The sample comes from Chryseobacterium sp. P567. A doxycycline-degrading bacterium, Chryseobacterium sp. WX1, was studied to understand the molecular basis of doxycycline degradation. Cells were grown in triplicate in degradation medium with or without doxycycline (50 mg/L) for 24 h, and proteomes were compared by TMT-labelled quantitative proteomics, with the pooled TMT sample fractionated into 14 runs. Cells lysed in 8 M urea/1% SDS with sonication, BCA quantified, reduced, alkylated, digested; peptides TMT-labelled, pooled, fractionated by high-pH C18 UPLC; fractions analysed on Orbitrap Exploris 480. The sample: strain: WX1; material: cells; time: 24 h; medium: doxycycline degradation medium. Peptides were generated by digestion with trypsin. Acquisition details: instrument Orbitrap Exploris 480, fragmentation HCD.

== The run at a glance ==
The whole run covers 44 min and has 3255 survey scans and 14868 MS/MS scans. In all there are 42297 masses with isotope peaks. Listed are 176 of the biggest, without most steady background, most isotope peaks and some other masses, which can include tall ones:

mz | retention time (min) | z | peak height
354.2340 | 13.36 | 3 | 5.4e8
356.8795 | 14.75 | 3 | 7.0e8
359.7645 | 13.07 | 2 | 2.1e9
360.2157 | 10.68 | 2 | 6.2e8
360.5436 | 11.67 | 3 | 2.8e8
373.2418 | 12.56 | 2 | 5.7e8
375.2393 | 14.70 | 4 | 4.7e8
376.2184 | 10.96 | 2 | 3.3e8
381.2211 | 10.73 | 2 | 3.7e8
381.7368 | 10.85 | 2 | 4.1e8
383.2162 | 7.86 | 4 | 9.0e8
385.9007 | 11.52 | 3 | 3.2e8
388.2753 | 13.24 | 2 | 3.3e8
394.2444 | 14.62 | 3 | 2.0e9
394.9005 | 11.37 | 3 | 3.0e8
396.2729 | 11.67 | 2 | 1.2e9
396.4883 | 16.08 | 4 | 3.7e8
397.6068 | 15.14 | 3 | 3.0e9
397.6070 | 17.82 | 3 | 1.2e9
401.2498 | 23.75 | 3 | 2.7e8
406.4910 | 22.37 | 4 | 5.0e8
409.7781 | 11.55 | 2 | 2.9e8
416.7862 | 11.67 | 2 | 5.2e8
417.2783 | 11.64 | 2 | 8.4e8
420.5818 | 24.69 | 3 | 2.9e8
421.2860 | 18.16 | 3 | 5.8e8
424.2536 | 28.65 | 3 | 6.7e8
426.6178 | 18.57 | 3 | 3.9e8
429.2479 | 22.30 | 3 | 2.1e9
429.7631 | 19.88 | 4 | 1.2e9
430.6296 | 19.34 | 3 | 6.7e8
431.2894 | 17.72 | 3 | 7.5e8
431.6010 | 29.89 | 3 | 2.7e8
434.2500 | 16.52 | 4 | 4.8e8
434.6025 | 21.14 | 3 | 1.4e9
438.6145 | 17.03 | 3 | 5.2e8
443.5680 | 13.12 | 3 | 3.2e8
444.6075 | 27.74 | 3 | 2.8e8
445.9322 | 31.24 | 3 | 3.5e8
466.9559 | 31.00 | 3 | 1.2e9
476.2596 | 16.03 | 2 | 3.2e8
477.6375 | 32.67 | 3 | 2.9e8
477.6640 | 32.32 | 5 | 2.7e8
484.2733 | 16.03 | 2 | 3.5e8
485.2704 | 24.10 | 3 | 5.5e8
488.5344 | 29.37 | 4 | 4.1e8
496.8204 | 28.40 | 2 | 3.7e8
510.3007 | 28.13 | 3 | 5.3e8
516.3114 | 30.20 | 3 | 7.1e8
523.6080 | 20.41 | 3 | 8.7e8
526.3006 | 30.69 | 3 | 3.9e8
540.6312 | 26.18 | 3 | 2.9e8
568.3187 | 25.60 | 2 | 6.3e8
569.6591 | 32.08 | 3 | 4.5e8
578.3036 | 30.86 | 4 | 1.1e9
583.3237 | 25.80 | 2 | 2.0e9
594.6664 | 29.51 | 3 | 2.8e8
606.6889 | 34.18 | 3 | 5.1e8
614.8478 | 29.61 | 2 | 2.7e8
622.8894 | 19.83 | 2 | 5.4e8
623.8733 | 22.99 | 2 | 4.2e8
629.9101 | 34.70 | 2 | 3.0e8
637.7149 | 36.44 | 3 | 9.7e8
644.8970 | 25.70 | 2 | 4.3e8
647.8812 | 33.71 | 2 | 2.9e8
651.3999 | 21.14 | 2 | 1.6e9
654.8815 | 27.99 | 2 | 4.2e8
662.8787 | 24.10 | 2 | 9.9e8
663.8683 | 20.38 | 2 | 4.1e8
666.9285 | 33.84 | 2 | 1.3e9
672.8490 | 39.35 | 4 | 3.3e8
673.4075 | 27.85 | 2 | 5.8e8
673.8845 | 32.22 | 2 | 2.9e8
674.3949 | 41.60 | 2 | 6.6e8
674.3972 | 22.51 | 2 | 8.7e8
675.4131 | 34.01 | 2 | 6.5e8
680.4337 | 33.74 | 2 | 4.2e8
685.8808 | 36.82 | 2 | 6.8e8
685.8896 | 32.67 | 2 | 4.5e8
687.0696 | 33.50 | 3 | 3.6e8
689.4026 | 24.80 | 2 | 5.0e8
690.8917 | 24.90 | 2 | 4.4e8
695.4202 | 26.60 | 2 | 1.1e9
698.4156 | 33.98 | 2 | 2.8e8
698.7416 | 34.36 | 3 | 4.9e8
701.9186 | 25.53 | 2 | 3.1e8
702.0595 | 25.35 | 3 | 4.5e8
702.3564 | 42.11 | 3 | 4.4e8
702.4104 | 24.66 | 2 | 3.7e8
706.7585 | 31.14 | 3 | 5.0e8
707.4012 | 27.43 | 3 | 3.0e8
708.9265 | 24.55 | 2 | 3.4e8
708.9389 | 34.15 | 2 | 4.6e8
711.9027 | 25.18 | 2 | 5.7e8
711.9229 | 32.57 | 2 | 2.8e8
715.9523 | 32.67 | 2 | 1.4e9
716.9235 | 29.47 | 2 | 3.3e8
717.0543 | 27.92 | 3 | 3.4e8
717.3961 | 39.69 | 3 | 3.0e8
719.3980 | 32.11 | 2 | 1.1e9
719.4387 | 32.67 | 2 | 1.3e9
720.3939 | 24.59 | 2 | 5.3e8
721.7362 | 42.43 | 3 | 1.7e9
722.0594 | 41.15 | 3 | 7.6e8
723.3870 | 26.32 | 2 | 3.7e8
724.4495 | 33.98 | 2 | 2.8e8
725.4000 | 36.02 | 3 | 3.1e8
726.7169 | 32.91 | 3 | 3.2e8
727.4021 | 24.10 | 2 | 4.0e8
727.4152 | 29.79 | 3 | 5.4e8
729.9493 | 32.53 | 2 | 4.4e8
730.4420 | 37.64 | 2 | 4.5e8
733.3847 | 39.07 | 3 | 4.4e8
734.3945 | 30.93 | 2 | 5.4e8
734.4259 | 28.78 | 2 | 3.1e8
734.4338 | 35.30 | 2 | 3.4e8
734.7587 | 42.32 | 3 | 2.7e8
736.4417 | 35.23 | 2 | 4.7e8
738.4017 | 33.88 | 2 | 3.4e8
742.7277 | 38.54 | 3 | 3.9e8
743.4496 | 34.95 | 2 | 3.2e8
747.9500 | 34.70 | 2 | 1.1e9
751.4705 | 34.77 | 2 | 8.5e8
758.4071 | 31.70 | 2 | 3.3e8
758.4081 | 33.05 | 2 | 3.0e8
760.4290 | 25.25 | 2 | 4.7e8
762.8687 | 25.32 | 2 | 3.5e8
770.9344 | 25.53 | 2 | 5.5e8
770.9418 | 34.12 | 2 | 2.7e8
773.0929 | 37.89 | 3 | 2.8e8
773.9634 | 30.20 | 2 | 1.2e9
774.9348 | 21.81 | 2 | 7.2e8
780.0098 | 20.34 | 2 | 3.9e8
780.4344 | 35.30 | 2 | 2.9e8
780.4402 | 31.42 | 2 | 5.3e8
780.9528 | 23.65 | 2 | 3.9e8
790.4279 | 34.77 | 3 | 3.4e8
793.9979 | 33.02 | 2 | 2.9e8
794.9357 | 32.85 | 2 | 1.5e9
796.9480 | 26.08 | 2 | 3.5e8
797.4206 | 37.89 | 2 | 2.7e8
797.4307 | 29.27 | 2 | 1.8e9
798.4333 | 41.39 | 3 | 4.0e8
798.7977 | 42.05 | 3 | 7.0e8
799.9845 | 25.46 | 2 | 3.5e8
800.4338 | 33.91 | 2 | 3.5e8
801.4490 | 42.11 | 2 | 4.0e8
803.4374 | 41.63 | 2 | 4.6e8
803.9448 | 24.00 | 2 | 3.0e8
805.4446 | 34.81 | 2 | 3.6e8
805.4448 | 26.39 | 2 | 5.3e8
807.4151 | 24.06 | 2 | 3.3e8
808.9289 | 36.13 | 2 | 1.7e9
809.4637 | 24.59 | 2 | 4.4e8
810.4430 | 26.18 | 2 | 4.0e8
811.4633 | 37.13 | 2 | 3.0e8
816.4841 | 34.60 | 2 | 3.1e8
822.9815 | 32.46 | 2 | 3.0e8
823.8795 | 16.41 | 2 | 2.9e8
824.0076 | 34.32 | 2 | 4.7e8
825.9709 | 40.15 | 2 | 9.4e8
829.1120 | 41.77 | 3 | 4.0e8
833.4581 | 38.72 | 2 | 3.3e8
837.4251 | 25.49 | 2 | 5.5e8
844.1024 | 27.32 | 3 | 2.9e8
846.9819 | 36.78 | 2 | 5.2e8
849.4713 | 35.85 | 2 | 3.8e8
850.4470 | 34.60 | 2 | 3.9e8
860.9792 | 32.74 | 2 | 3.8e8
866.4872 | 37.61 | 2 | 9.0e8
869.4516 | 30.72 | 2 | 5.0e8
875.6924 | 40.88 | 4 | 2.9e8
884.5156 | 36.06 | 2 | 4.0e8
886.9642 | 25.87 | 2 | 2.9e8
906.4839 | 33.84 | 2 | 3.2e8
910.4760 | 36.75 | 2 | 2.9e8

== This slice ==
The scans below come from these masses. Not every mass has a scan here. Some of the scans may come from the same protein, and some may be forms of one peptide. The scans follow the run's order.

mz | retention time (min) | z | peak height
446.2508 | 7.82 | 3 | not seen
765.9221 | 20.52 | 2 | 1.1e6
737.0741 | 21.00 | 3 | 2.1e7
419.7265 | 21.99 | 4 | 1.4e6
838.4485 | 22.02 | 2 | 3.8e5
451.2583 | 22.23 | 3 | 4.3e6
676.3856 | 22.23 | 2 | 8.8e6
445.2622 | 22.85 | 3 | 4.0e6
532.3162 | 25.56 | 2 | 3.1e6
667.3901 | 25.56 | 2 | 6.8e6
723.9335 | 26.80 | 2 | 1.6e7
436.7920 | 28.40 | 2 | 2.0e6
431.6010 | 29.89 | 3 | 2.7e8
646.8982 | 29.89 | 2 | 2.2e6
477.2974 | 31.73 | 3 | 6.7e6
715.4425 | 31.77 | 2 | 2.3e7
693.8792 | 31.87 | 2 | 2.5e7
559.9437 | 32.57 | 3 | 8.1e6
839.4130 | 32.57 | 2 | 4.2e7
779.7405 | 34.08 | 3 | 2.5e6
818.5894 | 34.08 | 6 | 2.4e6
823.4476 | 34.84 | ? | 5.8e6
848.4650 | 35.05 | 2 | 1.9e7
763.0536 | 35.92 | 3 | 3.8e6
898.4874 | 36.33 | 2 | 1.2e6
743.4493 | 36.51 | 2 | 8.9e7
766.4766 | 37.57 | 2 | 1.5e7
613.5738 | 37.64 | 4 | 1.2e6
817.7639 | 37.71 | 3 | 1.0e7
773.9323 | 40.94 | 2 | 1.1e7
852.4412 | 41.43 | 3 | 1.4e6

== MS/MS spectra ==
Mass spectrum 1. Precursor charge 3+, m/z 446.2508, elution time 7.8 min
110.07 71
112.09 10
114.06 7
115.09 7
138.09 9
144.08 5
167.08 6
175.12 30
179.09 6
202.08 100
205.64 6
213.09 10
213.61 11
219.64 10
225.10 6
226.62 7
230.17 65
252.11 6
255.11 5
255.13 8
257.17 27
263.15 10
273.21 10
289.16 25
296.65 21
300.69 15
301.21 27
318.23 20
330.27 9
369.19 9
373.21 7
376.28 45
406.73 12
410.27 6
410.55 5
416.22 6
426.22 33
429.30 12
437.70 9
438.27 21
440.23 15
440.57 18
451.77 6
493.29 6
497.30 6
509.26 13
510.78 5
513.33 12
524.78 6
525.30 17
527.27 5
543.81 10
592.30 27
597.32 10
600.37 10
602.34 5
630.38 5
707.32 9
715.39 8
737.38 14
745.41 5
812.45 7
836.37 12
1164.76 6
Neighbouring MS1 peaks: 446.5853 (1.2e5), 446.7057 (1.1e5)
Proposed peptide: [TMT6plex]-AHSPN[Deamidated]SHK[TMT6plex], probability 0.99
From: Uracil-DNA glycosylase (ung, A0A411DIX4, Chryseobacterium indologenes)
Matched peaks: y1 376.28; y2 513.33; y2^2 257.17; y3 600.37; y3^2 300.69; y4 715.39; y5 812.45; y5^2 406.73; b1 301.21; b2 438.27; b2^2 219.64; b3 525.30; b3^2 263.15; b5 737.38; b5^2 369.19; a1 273.21; a2 410.27; a3 497.30; imm H 110.07; tag ion 230.17

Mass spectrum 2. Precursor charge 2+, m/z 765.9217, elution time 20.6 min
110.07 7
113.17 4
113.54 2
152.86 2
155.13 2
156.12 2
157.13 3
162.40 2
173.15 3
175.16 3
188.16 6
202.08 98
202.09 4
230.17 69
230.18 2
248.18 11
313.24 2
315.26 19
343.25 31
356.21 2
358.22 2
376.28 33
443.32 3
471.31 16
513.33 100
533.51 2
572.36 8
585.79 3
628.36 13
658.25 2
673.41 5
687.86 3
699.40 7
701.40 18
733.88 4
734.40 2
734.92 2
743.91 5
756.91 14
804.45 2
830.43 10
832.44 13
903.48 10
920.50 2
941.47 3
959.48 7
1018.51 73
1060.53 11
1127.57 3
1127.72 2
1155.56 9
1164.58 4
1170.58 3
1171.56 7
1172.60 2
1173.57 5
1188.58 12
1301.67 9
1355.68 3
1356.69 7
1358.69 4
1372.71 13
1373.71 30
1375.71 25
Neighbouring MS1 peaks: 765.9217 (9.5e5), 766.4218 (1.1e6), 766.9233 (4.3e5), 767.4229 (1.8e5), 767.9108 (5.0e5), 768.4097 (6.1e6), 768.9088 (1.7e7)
Proposed peptide: [TMT6plex]-IQTEMADHK[TMT6plex], probability 0.99
From: Polyphosphate kinase (ppk1, A0A411DJF4, Chryseobacterium indologenes)
Matched peaks: y1 376.28; y2 513.33; y3 628.36; y4 699.40; y5 830.43; y6 959.48; y7 1060.53; y8 1188.58; b1 343.25; b2 471.31; b3 572.36; b4 701.40; b5 832.44; b6 903.48; b7 1018.51; b8 1155.56; y6-H2O 941.47; y8-H2O 1170.58; y8-NH3 1171.56; y8-H2O^2 585.79; a1 315.26; a2 443.32; a4 673.41; a5 804.45; a8 1127.57; prec-H2O^2 756.91; imm H 110.07; tag ion 230.17

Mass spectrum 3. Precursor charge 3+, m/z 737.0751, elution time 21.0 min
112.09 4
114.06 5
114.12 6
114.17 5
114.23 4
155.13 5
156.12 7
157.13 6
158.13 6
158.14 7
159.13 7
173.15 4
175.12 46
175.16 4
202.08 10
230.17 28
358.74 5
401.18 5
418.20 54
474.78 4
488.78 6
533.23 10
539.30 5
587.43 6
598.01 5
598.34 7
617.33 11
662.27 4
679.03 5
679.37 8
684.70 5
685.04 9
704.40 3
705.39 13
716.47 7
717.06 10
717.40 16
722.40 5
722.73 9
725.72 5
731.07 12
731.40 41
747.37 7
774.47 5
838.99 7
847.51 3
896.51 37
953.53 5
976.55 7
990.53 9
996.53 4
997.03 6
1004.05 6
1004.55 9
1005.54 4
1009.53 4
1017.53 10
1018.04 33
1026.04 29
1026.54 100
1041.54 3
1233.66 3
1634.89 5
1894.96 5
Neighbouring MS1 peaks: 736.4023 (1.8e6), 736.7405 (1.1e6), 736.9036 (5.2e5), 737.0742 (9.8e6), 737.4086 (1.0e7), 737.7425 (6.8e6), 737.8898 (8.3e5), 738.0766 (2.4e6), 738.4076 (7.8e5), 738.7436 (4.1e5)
Proposed peptide: [TMT6plex]-K[TMT6plex]EMETLK[TMT6plex]EDNER, probability 0.99
From: ATP synthase subunit b (atpF, A0A1Z3W0T9, Chryseobacterium indologenes)
Matched peaks: y1 175.12; y3 418.20; y4 533.23; y5 662.27; y8 1233.66; y8^2 617.33; y10^2 747.37; b1 587.43; b2 716.47; b2^2 358.74; b3 847.51; b4 976.55; b4^2 488.78; b5^2 539.30; b7^2 774.47; b8^2 838.99; b9^2 896.51; b10^2 953.53; y3-NH3 401.18; b11-NH3^2 1009.53; prec-H2O^3 731.07; prec-NH3^3 731.40; imm R-NH3 112.09; tag ion 230.17

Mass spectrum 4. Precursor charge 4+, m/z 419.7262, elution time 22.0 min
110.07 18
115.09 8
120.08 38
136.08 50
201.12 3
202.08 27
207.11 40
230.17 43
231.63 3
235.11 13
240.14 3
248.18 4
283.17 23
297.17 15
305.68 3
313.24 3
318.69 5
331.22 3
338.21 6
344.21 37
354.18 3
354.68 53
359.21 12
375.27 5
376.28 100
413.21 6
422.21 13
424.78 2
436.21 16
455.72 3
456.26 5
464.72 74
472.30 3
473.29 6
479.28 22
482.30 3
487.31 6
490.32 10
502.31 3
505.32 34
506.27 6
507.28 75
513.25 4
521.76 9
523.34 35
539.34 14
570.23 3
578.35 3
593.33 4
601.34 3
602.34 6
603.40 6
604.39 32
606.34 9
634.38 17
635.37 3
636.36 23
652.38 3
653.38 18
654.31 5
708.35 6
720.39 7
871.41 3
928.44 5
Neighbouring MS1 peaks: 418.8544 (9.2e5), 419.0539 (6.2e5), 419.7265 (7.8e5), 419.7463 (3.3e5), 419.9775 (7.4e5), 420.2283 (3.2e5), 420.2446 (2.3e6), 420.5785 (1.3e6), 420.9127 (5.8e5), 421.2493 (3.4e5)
Proposed peptide: [TMT6plex]-EPHDYGPQFK[TMT6plex], probability 0.99
From: DNA topoisomerase (EG352_08540, A0AAD1DUX1, Chryseobacterium indologenes)
Matched peaks: y1 376.28; y2 523.34; b1 359.21; b2 456.26; b3 593.33; b3^2 297.17; b4 708.35; b4^2 354.68; b5 871.41; b5^2 436.21; b6 928.44; b6^2 464.72; b7^2 513.25; y3-NH3 634.38; b6-H2O^2 455.72; a1 331.22; int. PHDYG 570.23; imm H 110.07; imm F 120.08; imm Y 136.08; tag ion 230.17

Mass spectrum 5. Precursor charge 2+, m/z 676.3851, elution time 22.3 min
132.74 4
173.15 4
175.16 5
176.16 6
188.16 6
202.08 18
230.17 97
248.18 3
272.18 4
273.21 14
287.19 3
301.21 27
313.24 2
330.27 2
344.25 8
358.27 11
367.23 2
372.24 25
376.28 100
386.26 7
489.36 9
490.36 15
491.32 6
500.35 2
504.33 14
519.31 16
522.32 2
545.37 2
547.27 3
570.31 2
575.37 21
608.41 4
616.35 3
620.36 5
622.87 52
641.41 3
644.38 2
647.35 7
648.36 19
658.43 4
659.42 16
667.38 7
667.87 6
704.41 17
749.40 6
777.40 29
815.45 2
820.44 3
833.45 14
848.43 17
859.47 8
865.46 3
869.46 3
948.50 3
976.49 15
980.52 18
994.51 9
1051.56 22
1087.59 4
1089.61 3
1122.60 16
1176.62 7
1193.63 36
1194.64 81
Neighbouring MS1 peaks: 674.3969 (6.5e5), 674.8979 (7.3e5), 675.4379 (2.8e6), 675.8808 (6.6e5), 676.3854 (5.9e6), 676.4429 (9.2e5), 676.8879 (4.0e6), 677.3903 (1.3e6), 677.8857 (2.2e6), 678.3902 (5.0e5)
Proposed peptide: [TMT6plex]-AAFEEAQK[TMT6plex], probability 0.99
From: Anti-sigma K factor RskA C-terminal domain-containing protein (AOB46_00345, A0A0N0IXT8, Chryseobacterium indologenes)
Matched peaks: y1 376.28; y2 504.33; y3 575.37; y4 704.41; y5 833.45; y6 980.52; y7 1051.56; b1 301.21; b2 372.24; b3 519.31; b4 648.36; b5 777.40; b6 848.43; b7 976.49; y1-H2O 358.27; y5-H2O 815.45; a1 273.21; a2 344.25; a3 491.32; a4 620.36; a5 749.40; a6 820.44; a7 948.50; prec-H2O^2 667.38; prec-NH3^2 667.87; tag ion 230.17

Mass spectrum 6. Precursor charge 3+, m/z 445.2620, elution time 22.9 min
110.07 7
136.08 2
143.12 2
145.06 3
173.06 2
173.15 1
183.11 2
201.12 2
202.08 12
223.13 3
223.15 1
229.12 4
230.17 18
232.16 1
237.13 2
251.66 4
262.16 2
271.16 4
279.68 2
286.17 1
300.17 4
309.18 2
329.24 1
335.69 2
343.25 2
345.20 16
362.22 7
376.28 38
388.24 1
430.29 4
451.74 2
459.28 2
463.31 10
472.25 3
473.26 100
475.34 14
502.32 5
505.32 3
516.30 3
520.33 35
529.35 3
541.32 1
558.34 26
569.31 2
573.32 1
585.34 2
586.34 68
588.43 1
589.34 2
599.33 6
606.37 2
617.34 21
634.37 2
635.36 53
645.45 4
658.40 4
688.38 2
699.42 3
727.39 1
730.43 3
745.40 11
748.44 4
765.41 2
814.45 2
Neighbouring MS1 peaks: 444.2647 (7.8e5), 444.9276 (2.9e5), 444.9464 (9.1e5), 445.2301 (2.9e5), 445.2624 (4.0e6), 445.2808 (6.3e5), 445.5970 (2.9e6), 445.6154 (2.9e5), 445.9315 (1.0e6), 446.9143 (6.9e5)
Proposed peptide: [TMT6plex]-DQIIDGSK[TMT6plex], probability 0.99
From: Phosphoribosylformylglycinamidine cyclo-ligase (purM, A0A411DLZ8, Chryseobacterium indologenes)
Matched peaks: y1 376.28; y2 463.31; y2^2 232.16; y3 520.33; y4 635.36; y5 748.44; b1 345.20; b2 473.26; b3 586.34; b4 699.42; b5 814.45; y2-H2O^2 223.15; y3-H2O 502.32; y3-H2O^2 251.66; y4-H2O 617.34; y4-H2O^2 309.18; y5-H2O 730.43; b3-NH3 569.31; a3 558.34; int. GS 145.06; int. DG 173.06; int. ID-CO 201.12; int. ID 229.12; tag ion 230.17

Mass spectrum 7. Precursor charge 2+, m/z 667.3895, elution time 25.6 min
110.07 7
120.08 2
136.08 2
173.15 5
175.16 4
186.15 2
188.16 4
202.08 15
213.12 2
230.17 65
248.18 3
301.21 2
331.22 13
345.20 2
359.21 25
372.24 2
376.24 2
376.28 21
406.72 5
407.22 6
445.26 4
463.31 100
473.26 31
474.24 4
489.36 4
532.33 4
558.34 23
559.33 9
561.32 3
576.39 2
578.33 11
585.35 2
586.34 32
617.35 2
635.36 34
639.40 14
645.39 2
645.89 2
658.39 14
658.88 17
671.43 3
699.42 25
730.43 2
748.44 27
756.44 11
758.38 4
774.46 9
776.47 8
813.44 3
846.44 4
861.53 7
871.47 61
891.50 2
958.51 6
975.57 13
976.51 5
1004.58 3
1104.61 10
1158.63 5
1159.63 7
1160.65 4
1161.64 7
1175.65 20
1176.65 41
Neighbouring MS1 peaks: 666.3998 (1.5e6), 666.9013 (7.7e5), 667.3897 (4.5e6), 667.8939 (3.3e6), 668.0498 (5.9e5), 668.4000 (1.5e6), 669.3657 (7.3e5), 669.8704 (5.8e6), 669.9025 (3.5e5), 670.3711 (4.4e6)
Proposed peptide: [TMT6plex]-DQIIGDSK[TMT6plex], probability 0.75
Matched peaks: y1 376.28; y2 463.31; y3 578.33; y4 635.36; y5 748.44; y6 861.53; b1 345.20; b2 473.26; b3 586.34; b4 699.42; b5 756.44; b6 871.47; b7 958.51; y4-H2O 617.35; y5-H2O 730.43; a2 445.26; a3 558.34; a4 671.43; prec-H2O^2 658.39; prec-NH3^2 658.88; tag ion 230.17

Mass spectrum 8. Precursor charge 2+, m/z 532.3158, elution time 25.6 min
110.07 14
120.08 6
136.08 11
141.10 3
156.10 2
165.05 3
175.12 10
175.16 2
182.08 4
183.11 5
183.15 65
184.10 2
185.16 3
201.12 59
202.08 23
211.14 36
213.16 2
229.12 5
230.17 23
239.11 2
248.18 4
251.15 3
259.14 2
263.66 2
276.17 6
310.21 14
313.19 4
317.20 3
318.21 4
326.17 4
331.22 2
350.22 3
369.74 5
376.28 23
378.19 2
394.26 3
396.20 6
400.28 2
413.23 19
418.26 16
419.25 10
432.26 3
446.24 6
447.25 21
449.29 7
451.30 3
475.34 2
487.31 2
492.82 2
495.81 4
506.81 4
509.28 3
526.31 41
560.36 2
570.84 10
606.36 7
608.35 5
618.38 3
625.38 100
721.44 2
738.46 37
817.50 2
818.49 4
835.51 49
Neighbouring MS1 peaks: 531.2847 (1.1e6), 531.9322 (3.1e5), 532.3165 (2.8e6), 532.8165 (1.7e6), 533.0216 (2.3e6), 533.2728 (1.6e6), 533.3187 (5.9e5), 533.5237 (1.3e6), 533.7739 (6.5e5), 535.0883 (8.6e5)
Proposed peptide: DLPIVIHTR, probability 0.99
From: TatD family deoxyribonuclease (EU348_16930, A0A411DQW3, Chryseobacterium indologenes)
Matched peaks: y1 175.12; y2 276.17; y3 413.23; y4 526.31; y4^2 263.66; y5 625.38; y5^2 313.19; y6 738.46; y6^2 369.74; y7 835.51; y7^2 418.26; b2 229.12; b3 326.17; y2-NH3 259.14; y3-NH3 396.20; y4-NH3 509.28; y5-NH3 608.35; y6-NH3 721.44; y7-H2O 817.50; y7-NH3 818.49; a2 201.12; int. LP-CO 183.15; int. IV-CO 185.16; int. LP 211.14; int. IV 213.16; int. HT 239.11; int. IH 251.15; int. PIV 310.21; int. VIH 350.22; int. PIVIH 560.36; imm H 110.07

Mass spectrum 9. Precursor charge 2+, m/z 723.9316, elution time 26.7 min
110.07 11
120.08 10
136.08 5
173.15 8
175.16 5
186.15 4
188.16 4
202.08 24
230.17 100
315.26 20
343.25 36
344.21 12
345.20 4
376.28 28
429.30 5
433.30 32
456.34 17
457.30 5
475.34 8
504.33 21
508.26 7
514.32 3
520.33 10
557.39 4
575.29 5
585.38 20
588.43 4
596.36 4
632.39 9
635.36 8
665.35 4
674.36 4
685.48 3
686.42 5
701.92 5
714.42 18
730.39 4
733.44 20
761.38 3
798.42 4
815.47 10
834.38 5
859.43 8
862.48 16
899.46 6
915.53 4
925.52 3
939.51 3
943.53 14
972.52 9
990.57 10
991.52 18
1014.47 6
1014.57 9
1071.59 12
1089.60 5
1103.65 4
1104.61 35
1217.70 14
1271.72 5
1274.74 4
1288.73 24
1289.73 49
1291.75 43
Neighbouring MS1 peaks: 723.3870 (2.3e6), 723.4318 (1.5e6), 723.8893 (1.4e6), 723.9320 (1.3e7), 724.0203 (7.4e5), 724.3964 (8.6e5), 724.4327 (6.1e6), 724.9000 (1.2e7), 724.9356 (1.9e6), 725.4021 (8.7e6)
Proposed peptide: [TMT6plex]-ILEETQAGK[TMT6plex], probability 0.99
From: Glycosyl transferase family 1 (EU348_03915, A0A411DJ33, Chryseobacterium indologenes)
Matched peaks: y1 376.28; y2 433.30; y3 504.33; y4 632.39; y5 733.44; y6 862.48; y7 991.52; y8 1104.61; b1 343.25; b2 456.34; b3 585.38; b4 714.42; b5 815.47; b6 943.53; b7 1014.57; b8 1071.59; b6-H2O 925.52; a1 315.26; a3 557.39; a6 915.53; tag ion 230.17

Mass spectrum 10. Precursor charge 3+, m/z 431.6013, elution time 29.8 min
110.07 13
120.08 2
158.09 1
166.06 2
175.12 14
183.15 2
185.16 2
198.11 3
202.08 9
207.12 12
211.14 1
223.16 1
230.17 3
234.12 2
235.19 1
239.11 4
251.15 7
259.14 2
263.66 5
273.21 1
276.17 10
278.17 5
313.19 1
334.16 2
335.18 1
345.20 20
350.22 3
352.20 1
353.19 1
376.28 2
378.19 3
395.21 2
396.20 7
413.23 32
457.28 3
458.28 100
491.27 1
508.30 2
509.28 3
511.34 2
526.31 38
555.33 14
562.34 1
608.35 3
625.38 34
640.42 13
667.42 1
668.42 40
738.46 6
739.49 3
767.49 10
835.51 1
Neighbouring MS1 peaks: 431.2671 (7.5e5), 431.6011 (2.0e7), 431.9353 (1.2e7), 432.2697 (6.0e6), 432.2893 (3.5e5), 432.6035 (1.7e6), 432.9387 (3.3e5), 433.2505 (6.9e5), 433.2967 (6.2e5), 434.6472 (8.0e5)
Relative to scan 8, this peptide measures about 229.17 Da heavier. Recurring here: that scan's y2, y3, y4, y4^2, y5, y5^2, y6 and y7. Shifted by that mass: scan 8's b2 to 458.28, b3 to 555.33.
Proposed peptide: [TMT6plex]-DLPIVIHTR, probability 0.99
From: TatD family deoxyribonuclease (EU348_16930, A0A411DQW3, Chryseobacterium indologenes)
Matched peaks: y1 175.12; y2 276.17; y3 413.23; y3^2 207.12; y4 526.31; y4^2 263.66; y5 625.38; y5^2 313.19; y6 738.46; y7 835.51; b1 345.20; b2 458.28; b3 555.33; b4 668.42; b5 767.49; y1-NH3 158.09; y2-NH3 259.14; y3-H2O 395.21; y3-NH3 396.20; y3-H2O^2 198.11; y4-H2O 508.30; y4-NH3 509.28; y5-NH3 608.35; a4 640.42; a5 739.49; int. LP-CO 183.15; int. LP 211.14; int. IH-CO 223.16; int. HT 239.11; int. IH 251.15; int. VIH 350.22; int. IHT 352.20; imm H 110.07; tag ion 230.17

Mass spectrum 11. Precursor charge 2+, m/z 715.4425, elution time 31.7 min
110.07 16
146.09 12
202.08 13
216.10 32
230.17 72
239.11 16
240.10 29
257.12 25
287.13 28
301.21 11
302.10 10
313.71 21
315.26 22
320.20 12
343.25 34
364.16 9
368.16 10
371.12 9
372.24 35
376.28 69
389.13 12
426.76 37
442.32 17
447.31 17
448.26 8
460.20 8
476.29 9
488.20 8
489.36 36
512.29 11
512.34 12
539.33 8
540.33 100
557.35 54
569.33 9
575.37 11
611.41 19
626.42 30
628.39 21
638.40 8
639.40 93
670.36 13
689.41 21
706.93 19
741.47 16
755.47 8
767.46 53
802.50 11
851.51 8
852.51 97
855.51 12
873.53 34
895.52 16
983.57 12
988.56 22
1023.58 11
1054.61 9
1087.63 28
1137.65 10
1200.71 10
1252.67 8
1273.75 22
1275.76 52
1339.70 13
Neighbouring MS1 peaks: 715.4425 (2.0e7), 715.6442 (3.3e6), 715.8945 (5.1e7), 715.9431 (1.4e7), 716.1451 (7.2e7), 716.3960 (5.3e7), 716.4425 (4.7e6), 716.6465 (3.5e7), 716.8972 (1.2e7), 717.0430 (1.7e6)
Proposed peptide: [TMT6plex]-IVDALNQAK[TMT6plex], probability 0.99
From: ATP synthase subunit b (atpF, A0A1Z3W0T9, Chryseobacterium indologenes)
Matched peaks: y1 376.28; y2 447.31; y3 575.37; y4 689.41; y5 802.50; y6 873.53; y7 988.56; y8 1087.63; b1 343.25; b2 442.32; b3 557.35; b4 628.39; b5 741.47; b6 855.51; b7 983.57; b8 1054.61; a1 315.26; prec-NH3^2 706.93; tag ion 230.17

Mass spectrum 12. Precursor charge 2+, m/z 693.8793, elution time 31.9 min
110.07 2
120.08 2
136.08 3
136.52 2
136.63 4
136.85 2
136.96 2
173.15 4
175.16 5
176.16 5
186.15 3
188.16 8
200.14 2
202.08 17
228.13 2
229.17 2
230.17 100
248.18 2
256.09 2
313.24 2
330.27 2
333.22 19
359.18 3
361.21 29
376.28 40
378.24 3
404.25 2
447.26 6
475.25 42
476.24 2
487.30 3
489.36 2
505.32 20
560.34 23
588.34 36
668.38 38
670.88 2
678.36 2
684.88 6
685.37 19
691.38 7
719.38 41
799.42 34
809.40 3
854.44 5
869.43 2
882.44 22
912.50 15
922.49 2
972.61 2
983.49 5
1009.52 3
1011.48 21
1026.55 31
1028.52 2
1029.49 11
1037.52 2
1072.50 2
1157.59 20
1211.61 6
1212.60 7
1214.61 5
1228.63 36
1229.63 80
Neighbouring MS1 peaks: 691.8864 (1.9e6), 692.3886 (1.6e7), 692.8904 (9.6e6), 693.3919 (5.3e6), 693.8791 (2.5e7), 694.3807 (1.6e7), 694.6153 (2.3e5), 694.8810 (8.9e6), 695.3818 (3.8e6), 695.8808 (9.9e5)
Proposed peptide: [TMT6plex]-MNLMYEK[TMT6plex], probability 0.99
From: Acyl-CoA thioesterase (EU348_05675, A0A411DK18, Chryseobacterium indologenes)
Matched peaks: y1 376.28; y2 505.32; y3 668.38; y4 799.42; y5 912.50; y6 1026.55; b1 361.21; b2 475.25; b3 588.34; b4 719.38; b5 882.44; b6 1011.48; y2-H2O 487.30; y6-NH3 1009.52; a1 333.22; a2 447.26; a3 560.34; a4 691.38; a5 854.44; a6 983.49; prec-H2O^2 684.88; prec-NH3^2 685.37; int. NL-CO 200.14; int. NL 228.13; int. NLM 359.18; imm Y 136.08; tag ion 230.17

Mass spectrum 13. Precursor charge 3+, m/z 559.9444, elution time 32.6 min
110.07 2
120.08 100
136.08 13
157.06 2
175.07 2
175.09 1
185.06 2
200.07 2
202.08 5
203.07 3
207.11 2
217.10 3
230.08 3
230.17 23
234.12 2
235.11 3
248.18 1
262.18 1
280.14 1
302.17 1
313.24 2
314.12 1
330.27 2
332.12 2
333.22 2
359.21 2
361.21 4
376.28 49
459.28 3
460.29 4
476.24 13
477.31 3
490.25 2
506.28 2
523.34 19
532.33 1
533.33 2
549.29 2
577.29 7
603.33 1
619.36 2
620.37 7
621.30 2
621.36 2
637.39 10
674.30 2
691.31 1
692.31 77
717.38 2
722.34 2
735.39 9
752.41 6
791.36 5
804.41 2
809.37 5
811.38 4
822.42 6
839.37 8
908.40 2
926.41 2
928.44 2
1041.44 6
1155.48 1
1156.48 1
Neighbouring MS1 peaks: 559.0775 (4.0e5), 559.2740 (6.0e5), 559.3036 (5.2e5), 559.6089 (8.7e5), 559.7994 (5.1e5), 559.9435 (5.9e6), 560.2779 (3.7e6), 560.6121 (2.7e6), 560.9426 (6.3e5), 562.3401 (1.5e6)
Proposed peptide: [TMT6plex]-MDTDFSDNFK[TMT6plex], probability 0.99
From: Polyphosphate kinase 2 family protein (EU348_05230, A0A411DJS9, Chryseobacterium indologenes)
Matched peaks: y1 376.28; y2 523.34; y2^2 262.18; y3 637.39; y4 752.41; b1 361.21; b2 476.24; b3 577.29; b4 692.31; b6 926.41; b7 1041.44; b8 1155.48; y3-NH3 620.37; y4-NH3 735.39; y5-NH3 822.42; b4-H2O 674.30; b6-H2O 908.40; a1 333.22; a3 549.29; int. SD-CO 175.07; int. SD-H2O 185.06; int. SD 203.07; int. FS-CO 207.11; int. FS-H2O 217.10; int. DN 230.08; int. FS 235.11; imm F 120.08; tag ion 230.17; b8+i 1156.48

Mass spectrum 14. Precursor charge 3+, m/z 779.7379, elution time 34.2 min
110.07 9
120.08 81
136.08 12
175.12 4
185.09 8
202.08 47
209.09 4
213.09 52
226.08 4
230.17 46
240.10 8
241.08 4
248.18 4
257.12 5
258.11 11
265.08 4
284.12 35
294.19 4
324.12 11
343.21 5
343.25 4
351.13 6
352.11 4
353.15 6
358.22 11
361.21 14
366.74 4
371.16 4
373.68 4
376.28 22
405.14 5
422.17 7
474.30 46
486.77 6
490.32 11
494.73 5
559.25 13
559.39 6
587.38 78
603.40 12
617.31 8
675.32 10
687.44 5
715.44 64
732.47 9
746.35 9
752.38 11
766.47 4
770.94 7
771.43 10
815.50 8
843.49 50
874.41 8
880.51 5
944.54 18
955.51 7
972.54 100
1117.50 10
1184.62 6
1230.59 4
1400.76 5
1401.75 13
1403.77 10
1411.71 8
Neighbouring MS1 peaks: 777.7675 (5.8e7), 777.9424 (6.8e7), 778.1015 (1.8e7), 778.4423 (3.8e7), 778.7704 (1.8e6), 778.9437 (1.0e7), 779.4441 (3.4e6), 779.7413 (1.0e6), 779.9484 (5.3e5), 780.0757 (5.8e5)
Proposed peptide: [TMT6plex]-DNSEAQNELVQNYLNK[TMT6plex], probability 0.90
From: ATP synthase subunit b (atpF, A0A1Z3W0T9, Chryseobacterium indologenes)
Matched peaks: y1 376.28; y2 490.32; y3 603.40; y4 766.47; y5 880.51; b4 675.32; b5 746.35; b6 874.41; b8 1117.50; b9 1230.59; imm Y 136.08; tag ion 230.17

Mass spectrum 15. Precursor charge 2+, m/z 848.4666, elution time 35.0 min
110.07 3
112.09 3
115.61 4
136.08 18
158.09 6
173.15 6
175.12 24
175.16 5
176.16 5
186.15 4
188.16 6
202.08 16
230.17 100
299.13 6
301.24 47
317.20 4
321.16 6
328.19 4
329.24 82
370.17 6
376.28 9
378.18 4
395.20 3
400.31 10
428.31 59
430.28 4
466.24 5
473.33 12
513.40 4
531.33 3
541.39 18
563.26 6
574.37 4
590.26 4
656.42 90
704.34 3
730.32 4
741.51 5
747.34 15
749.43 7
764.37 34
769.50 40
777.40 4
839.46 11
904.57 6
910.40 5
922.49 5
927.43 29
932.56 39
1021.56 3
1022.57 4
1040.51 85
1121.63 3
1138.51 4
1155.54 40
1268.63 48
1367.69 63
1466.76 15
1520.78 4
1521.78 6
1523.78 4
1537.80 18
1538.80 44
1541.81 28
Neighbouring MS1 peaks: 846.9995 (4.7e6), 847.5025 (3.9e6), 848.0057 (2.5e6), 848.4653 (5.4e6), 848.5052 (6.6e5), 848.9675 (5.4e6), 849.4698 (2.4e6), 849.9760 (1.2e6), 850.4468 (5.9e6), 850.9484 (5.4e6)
Proposed peptide: [TMT6plex]-VVIDIYPSNAGYR, probability 0.99
From: SH3 domain-containing protein (EU348_03785, A0A411DJ95, Chryseobacterium indologenes)
Matched peaks: y1 175.12; y3 395.20; y4 466.24; y7 764.37; y8 927.43; y9 1040.51; y10 1155.54; y11 1268.63; y12 1367.69; b1 329.24; b2 428.31; b3 541.39; b4 656.42; b5 769.50; b6 932.56; y1-NH3 158.09; y2-NH3 321.16; y3-NH3 378.18; y5-NH3 563.26; y7-NH3 747.34; y8-NH3 910.40; y10-NH3 1138.51; a1 301.24; a2 400.31; a3 513.40; a5 741.51; a6 904.57; prec-H2O^2 839.46; int. PSN 299.13; int. VID 328.19; int. PSNA 370.17; int. PSNAGY 590.26; imm R-NH3 112.09; imm Y 136.08; tag ion 230.17

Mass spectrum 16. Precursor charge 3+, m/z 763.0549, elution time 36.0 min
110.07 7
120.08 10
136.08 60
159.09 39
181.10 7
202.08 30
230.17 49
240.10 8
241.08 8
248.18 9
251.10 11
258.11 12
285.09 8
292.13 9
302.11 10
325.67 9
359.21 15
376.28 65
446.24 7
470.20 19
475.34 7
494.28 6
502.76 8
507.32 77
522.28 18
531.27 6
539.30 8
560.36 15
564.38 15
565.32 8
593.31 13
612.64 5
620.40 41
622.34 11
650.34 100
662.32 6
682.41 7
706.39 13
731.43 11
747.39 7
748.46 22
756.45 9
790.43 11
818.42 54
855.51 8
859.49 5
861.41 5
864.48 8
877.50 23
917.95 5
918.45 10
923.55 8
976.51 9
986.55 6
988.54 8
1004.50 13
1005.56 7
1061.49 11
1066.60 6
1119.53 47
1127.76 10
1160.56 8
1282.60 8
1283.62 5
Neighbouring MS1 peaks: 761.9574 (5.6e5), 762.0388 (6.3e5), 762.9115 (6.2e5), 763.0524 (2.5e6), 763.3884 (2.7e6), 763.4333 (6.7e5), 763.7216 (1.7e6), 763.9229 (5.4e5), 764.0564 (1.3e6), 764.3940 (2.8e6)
Proposed peptide: [TMT6plex]-EYQPAWDYQEQLMK[TMT6plex], probability 0.99
From: Octanoyltransferase (lipB, A0A411DLQ5, Chryseobacterium indologenes)
Matched peaks: y1 376.28; y2 507.32; y3 620.40; y4 748.46; y5 877.50; y6 1005.56; b1 359.21; b2 522.28; b3 650.34; b4 747.39; b5 818.42; b6 1004.50; b7 1119.53; b8 1282.60; y4-NH3 731.43; y5-H2O 859.49; y6-NH3 988.54; a2 494.28; a3 622.34; a5 790.43; a6 976.51; int. QE-H2O 240.10; int. QE 258.11; int. YQ 292.13; int. WD 302.11; int. PAWD 470.20; imm Y 136.08; imm W 159.09; tag ion 230.17

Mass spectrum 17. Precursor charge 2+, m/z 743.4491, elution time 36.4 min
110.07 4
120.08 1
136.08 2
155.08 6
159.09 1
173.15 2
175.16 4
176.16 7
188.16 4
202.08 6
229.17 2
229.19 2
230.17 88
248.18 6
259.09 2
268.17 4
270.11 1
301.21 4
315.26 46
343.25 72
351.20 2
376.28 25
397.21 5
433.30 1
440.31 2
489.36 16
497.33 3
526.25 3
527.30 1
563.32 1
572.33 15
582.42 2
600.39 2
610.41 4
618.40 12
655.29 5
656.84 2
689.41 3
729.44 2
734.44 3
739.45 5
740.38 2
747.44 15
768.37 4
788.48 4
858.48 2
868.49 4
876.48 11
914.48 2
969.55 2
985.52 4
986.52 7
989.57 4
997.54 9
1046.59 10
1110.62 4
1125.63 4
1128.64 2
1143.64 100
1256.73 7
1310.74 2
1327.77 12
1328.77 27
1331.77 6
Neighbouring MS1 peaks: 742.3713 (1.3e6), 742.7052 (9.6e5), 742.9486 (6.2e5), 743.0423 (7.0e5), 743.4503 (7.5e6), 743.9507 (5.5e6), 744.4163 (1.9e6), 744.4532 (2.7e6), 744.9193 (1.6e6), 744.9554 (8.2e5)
Proposed peptide: [TMT6plex]-IPGLEEELK[TMT6plex], probability 0.50 or [TMT6plex]-LPGLEEELK[TMT6plex], probability 0.50
I/L variants: identical fragment masses.
From: Peptide chain release factor 1 (prfA, A0A1Z3W5R8, Chryseobacterium indologenes)
Matched peaks under the best match: y1 376.28; y2 489.36; y3 618.40; y4 747.44; y5 876.48; y6 989.57; y7 1046.59; y8 1143.64; y8^2 572.33; b1 343.25; b2 440.31; b3 497.33; b4 610.41; b5 739.45; b6 868.49; b7 997.54; b8 1110.62; y3-H2O 600.39; y4-H2O 729.44; y5-H2O 858.48; y8-H2O 1125.63; y8-H2O^2 563.32; a1 315.26; a4 582.42; a7 969.55; prec-H2O^2 734.44; int. PG 155.08; int. EE 259.09; int. PGL 268.17; int. PGLE 397.21; int. PGLEE 526.25; int. PGLEEE 655.29; tag ion 230.17

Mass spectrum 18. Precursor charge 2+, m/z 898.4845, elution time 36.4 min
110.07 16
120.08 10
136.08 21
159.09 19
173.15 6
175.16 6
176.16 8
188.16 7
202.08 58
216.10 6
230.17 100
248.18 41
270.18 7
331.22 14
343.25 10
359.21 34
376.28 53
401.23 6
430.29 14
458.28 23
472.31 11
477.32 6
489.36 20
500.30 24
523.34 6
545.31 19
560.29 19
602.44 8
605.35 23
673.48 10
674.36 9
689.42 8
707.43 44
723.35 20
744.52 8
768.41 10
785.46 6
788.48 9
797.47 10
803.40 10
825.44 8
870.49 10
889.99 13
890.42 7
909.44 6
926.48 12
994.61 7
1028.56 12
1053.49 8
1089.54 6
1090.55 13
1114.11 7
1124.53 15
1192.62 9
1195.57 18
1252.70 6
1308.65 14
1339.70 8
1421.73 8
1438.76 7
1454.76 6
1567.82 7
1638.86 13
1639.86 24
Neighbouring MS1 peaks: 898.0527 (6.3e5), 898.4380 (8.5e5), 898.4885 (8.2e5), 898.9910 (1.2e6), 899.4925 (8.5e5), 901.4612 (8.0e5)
Proposed peptide: unassigned

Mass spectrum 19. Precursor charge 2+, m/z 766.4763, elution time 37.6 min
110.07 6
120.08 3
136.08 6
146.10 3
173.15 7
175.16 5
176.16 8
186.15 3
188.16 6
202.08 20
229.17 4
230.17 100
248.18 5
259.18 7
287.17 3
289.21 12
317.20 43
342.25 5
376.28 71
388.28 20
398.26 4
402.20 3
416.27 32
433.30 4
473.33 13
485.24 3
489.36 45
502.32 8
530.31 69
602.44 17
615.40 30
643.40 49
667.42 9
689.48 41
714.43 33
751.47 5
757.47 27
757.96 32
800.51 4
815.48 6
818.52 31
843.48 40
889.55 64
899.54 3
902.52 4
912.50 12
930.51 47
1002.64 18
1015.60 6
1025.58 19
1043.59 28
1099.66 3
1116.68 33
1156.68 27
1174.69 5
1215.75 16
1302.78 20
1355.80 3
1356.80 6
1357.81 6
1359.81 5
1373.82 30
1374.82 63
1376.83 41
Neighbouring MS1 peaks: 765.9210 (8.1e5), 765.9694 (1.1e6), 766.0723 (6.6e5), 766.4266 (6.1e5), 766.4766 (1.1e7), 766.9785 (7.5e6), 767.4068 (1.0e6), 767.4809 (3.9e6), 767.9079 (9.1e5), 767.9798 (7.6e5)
Proposed peptide: [TMT6plex]-SVNIAESILK[TMT6plex], probability 0.99
From: ATP synthase subunit b (atpF, A0A1Z3W0T9, Chryseobacterium indologenes)
Matched peaks: y1 376.28; y2 489.36; y3 602.44; y4 689.48; y5 818.52; y6 889.55; y7 1002.64; y8 1116.68; y9 1215.75; b1 317.20; b2 416.27; b3 530.31; b4 643.40; b5 714.43; b6 843.48; b7 930.51; b8 1043.59; b9 1156.68; y5-H2O 800.51; y8-NH3 1099.66; b2-H2O 398.26; b7-H2O 912.50; b8-H2O 1025.58; a1 289.21; a2 388.28; a3 502.32; a4 615.40; a6 815.48; a7 902.52; a8 1015.60; prec-H2O^2 757.47; prec-NH3^2 757.96; tag ion 230.17

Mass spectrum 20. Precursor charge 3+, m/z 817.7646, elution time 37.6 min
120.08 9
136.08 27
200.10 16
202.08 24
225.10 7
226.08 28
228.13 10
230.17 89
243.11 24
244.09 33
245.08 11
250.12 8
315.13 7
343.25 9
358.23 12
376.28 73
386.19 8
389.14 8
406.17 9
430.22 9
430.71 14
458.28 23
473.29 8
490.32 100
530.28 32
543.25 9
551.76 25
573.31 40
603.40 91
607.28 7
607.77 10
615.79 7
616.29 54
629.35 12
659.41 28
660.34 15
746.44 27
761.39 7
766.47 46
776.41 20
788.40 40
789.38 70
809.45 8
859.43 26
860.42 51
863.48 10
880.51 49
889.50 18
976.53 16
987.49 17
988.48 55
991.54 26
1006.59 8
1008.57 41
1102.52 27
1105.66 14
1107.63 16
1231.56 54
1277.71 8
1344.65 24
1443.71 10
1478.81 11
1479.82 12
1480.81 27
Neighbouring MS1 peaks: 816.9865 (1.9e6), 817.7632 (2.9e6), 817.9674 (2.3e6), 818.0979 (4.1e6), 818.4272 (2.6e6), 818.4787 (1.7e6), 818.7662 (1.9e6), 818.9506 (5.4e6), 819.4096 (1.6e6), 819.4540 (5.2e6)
Against scan 14, the neutral mass is about 114.08 Da heavier. Shared peaks include scan 14's y1, y2, y3, y4 and y5. Moved by the same mass: scan 14's b4 to 789.38 (b5 here), b5 to 860.42 (b6 here), b6 to 988.48 (b7 here), b8 to 1231.56 (b9 here), b9 to 1344.65 (b10 here).
Proposed peptide: [TMT6plex]-LDN[Deamidated]SEAQNELVQNYLNK[TMT6plex], probability 0.99
From: ATP synthase subunit b (atpF, A0A1Z3W0T9, Chryseobacterium indologenes)
Matched peaks: y1 376.28; y2 490.32; y3 603.40; y4 766.47; y5 880.51; y6 1008.57; y7 1107.63; b1 343.25; b2 458.28; b3 573.31; b4 660.34; b5 789.38; b6 860.42; b7 988.48; b8 1102.52; b9 1231.56; b10 1344.65; b11 1443.71; y2-NH3 473.29; y5-NH3 863.48; y6-NH3 991.54; a5 761.39; int. AQ 200.10; int. NE-H2O 226.08; int. VQ 228.13; int. QN 243.11; int. NE 244.09; int. QNY 406.17; imm Y 136.08; tag ion 230.17

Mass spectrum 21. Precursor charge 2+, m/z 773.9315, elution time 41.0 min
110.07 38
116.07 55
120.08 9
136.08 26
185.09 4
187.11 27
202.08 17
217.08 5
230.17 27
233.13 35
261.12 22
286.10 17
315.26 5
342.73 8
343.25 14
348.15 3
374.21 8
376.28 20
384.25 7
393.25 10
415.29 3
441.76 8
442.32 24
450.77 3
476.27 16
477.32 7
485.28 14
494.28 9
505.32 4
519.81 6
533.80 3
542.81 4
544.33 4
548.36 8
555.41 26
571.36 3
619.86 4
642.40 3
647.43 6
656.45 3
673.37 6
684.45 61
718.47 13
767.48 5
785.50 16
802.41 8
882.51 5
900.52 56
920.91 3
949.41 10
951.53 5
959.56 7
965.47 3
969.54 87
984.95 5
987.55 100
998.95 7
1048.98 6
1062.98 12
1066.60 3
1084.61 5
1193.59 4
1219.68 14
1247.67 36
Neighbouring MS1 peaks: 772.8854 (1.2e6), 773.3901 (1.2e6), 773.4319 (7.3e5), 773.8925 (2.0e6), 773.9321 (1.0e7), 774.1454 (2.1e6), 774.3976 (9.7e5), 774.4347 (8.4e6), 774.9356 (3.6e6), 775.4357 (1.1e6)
Proposed peptide: [TMT6plex]-IVLETDSPYLAP, probability 0.99
From: TatD family deoxyribonuclease (EU348_16930, A0A411DQW3, Chryseobacterium indologenes)
Matched peaks: y1 116.07; y2 187.11; b1 343.25; b2 442.32; b3 555.41; b4 684.45; b5 785.50; b6 900.52; b7 987.55; b8 1084.61; b9 1247.67; b5-H2O 767.48; b6-H2O 882.51; b7-H2O 969.54; b8-H2O 1066.60; a1 315.26; a4 656.45; a7 959.56; a9 1219.68; int. SP 185.09; int. TD 217.08; int. PY-CO 233.13; int. PY 261.12; int. SPY 348.15; int. PYL 374.21; imm Y 136.08; tag ion 230.17

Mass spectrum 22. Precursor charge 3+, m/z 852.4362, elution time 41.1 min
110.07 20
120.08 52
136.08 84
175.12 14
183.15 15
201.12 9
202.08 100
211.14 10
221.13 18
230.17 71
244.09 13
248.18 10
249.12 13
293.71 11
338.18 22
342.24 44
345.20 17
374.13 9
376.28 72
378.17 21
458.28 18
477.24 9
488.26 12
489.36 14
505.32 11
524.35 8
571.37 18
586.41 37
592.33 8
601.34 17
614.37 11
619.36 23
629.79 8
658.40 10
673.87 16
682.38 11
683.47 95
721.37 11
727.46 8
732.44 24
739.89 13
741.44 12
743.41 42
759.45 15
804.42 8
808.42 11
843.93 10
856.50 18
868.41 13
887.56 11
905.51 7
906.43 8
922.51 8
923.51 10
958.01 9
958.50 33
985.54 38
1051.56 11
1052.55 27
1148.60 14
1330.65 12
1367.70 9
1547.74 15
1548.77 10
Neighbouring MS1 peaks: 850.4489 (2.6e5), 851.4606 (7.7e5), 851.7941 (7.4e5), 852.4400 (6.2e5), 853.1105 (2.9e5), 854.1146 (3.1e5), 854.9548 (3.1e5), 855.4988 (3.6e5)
Proposed peptide: [TMT6plex]-DLGVEIEYM[Oxidation]EN[Deamidated]EGFPPLK[TMT6plex], probability 0.90
From: 3-phosphoshikimate 1-carboxyvinyltransferase (EU348_01495, A0A411DHT9, Chryseobacterium indologenes)
Matched peaks: y1 376.28; y2 489.36; y3 586.41; y3^2 293.71; y4 683.47; y4^2 342.24; y6 887.56; b1 345.20; b2 458.28; b4 614.37; b5 743.41; b6 856.50; b7 985.54; b8 1148.60; int. PL-CO 183.15; int. PL 211.14; imm F 120.08; imm Y 136.08; tag ion 230.17

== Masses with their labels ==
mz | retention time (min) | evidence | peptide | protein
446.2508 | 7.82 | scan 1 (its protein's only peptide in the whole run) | [TMT6plex]-AHSPN[Deamidated]SHK[TMT6plex] | ung (rests on one peptide)
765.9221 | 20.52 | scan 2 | [TMT6plex]-IQTEMADHK[TMT6plex] | ppk1
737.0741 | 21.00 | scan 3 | [TMT6plex]-K[TMT6plex]EMETLK[TMT6plex]EDNER | atpF
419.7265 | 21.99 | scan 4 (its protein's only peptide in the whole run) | [TMT6plex]-EPHDYGPQFK[TMT6plex] | DNA topoisomerase (A0AAD1DUX1) (rests on one peptide)
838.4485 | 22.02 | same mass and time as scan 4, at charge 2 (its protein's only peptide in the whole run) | [TMT6plex]-EPHDYGPQFK[TMT6plex] | DNA topoisomerase (A0AAD1DUX1) (rests on one peptide)
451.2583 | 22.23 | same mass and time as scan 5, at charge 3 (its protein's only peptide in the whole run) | [TMT6plex]-AAFEEAQK[TMT6plex] | Anti-sigma K factor RskA C-terminal domain-containing protein (A0A0N0IXT8) (rests on one peptide)
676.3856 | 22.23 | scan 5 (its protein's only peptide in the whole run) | [TMT6plex]-AAFEEAQK[TMT6plex] | Anti-sigma K factor RskA C-terminal domain-containing protein (A0A0N0IXT8) (rests on one peptide)
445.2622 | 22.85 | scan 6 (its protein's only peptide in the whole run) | [TMT6plex]-DQIIDGSK[TMT6plex] | purM (rests on one peptide)
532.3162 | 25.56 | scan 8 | DLPIVIHTR | TatD family deoxyribonuclease (A0A411DQW3)
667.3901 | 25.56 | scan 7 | [TMT6plex]-DQIIGDSK[TMT6plex] (uncertain) | -
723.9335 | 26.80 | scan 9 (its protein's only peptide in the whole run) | [TMT6plex]-ILEETQAGK[TMT6plex] | Glycosyl transferase family 1 (A0A411DJ33) (rests on one peptide)
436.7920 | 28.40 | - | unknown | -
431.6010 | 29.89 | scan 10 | [TMT6plex]-DLPIVIHTR | TatD family deoxyribonuclease (A0A411DQW3)
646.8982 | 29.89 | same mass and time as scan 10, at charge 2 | [TMT6plex]-DLPIVIHTR | TatD family deoxyribonuclease (A0A411DQW3)
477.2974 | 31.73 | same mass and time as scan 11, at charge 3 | [TMT6plex]-IVDALNQAK[TMT6plex] | atpF
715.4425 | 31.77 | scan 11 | [TMT6plex]-IVDALNQAK[TMT6plex] | atpF
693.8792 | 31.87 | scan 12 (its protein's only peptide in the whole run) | [TMT6plex]-MNLMYEK[TMT6plex] | Acyl-CoA thioesterase (A0A411DK18) (rests on one peptide)
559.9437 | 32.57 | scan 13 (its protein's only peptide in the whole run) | [TMT6plex]-MDTDFSDNFK[TMT6plex] | Polyphosphate kinase 2 family protein (A0A411DJS9) (rests on one peptide)
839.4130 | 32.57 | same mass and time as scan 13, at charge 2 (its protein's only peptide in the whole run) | [TMT6plex]-MDTDFSDNFK[TMT6plex] | Polyphosphate kinase 2 family protein (A0A411DJS9) (rests on one peptide)
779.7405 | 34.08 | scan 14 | [TMT6plex]-DNSEAQNELVQNYLNK[TMT6plex] | atpF
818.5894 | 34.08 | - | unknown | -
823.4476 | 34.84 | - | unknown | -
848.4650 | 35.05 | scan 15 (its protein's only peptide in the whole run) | [TMT6plex]-VVIDIYPSNAGYR | SH3 domain-containing protein (A0A411DJ95) (rests on one peptide)
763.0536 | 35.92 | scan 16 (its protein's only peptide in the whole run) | [TMT6plex]-EYQPAWDYQEQLMK[TMT6plex] | lipB (rests on one peptide)
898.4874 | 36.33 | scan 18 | unknown | -
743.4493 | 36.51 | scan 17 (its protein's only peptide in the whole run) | [TMT6plex]-IPGLEEELK[TMT6plex] (I or L uncertain) | prfA (rests on one peptide)
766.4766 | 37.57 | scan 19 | [TMT6plex]-SVNIAESILK[TMT6plex] | atpF
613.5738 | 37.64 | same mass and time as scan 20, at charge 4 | [TMT6plex]-LDN[Deamidated]SEAQNELVQNYLNK[TMT6plex] | atpF
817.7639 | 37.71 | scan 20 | [TMT6plex]-LDN[Deamidated]SEAQNELVQNYLNK[TMT6plex] | atpF
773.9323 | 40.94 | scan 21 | [TMT6plex]-IVLETDSPYLAP | TatD family deoxyribonuclease (A0A411DQW3)
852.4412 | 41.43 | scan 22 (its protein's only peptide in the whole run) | [TMT6plex]-DLGVEIEYM[Oxidation]EN[Deamidated]EGFPPLK[TMT6plex] | 3-phosphoshikimate 1-carboxyvinyltransferase (A0A411DHT9) (rests on one peptide)

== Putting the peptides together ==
- Scans 3, 11, 14, 19 and 20: 5 peptides of ATP synthase subunit b (atpF, A0A1Z3W0T9, Chryseobacterium indologenes). These scans cover residues 45-53, 57-68, 133-142 and 145-161 of its 165 residues.
- Scans 8, 10 and 21: 2 peptides of TatD family deoxyribonuclease (EU348_16930, A0A411DQW3, Chryseobacterium indologenes). These scans cover residues 123-131 and 198-209 of its 253 residues.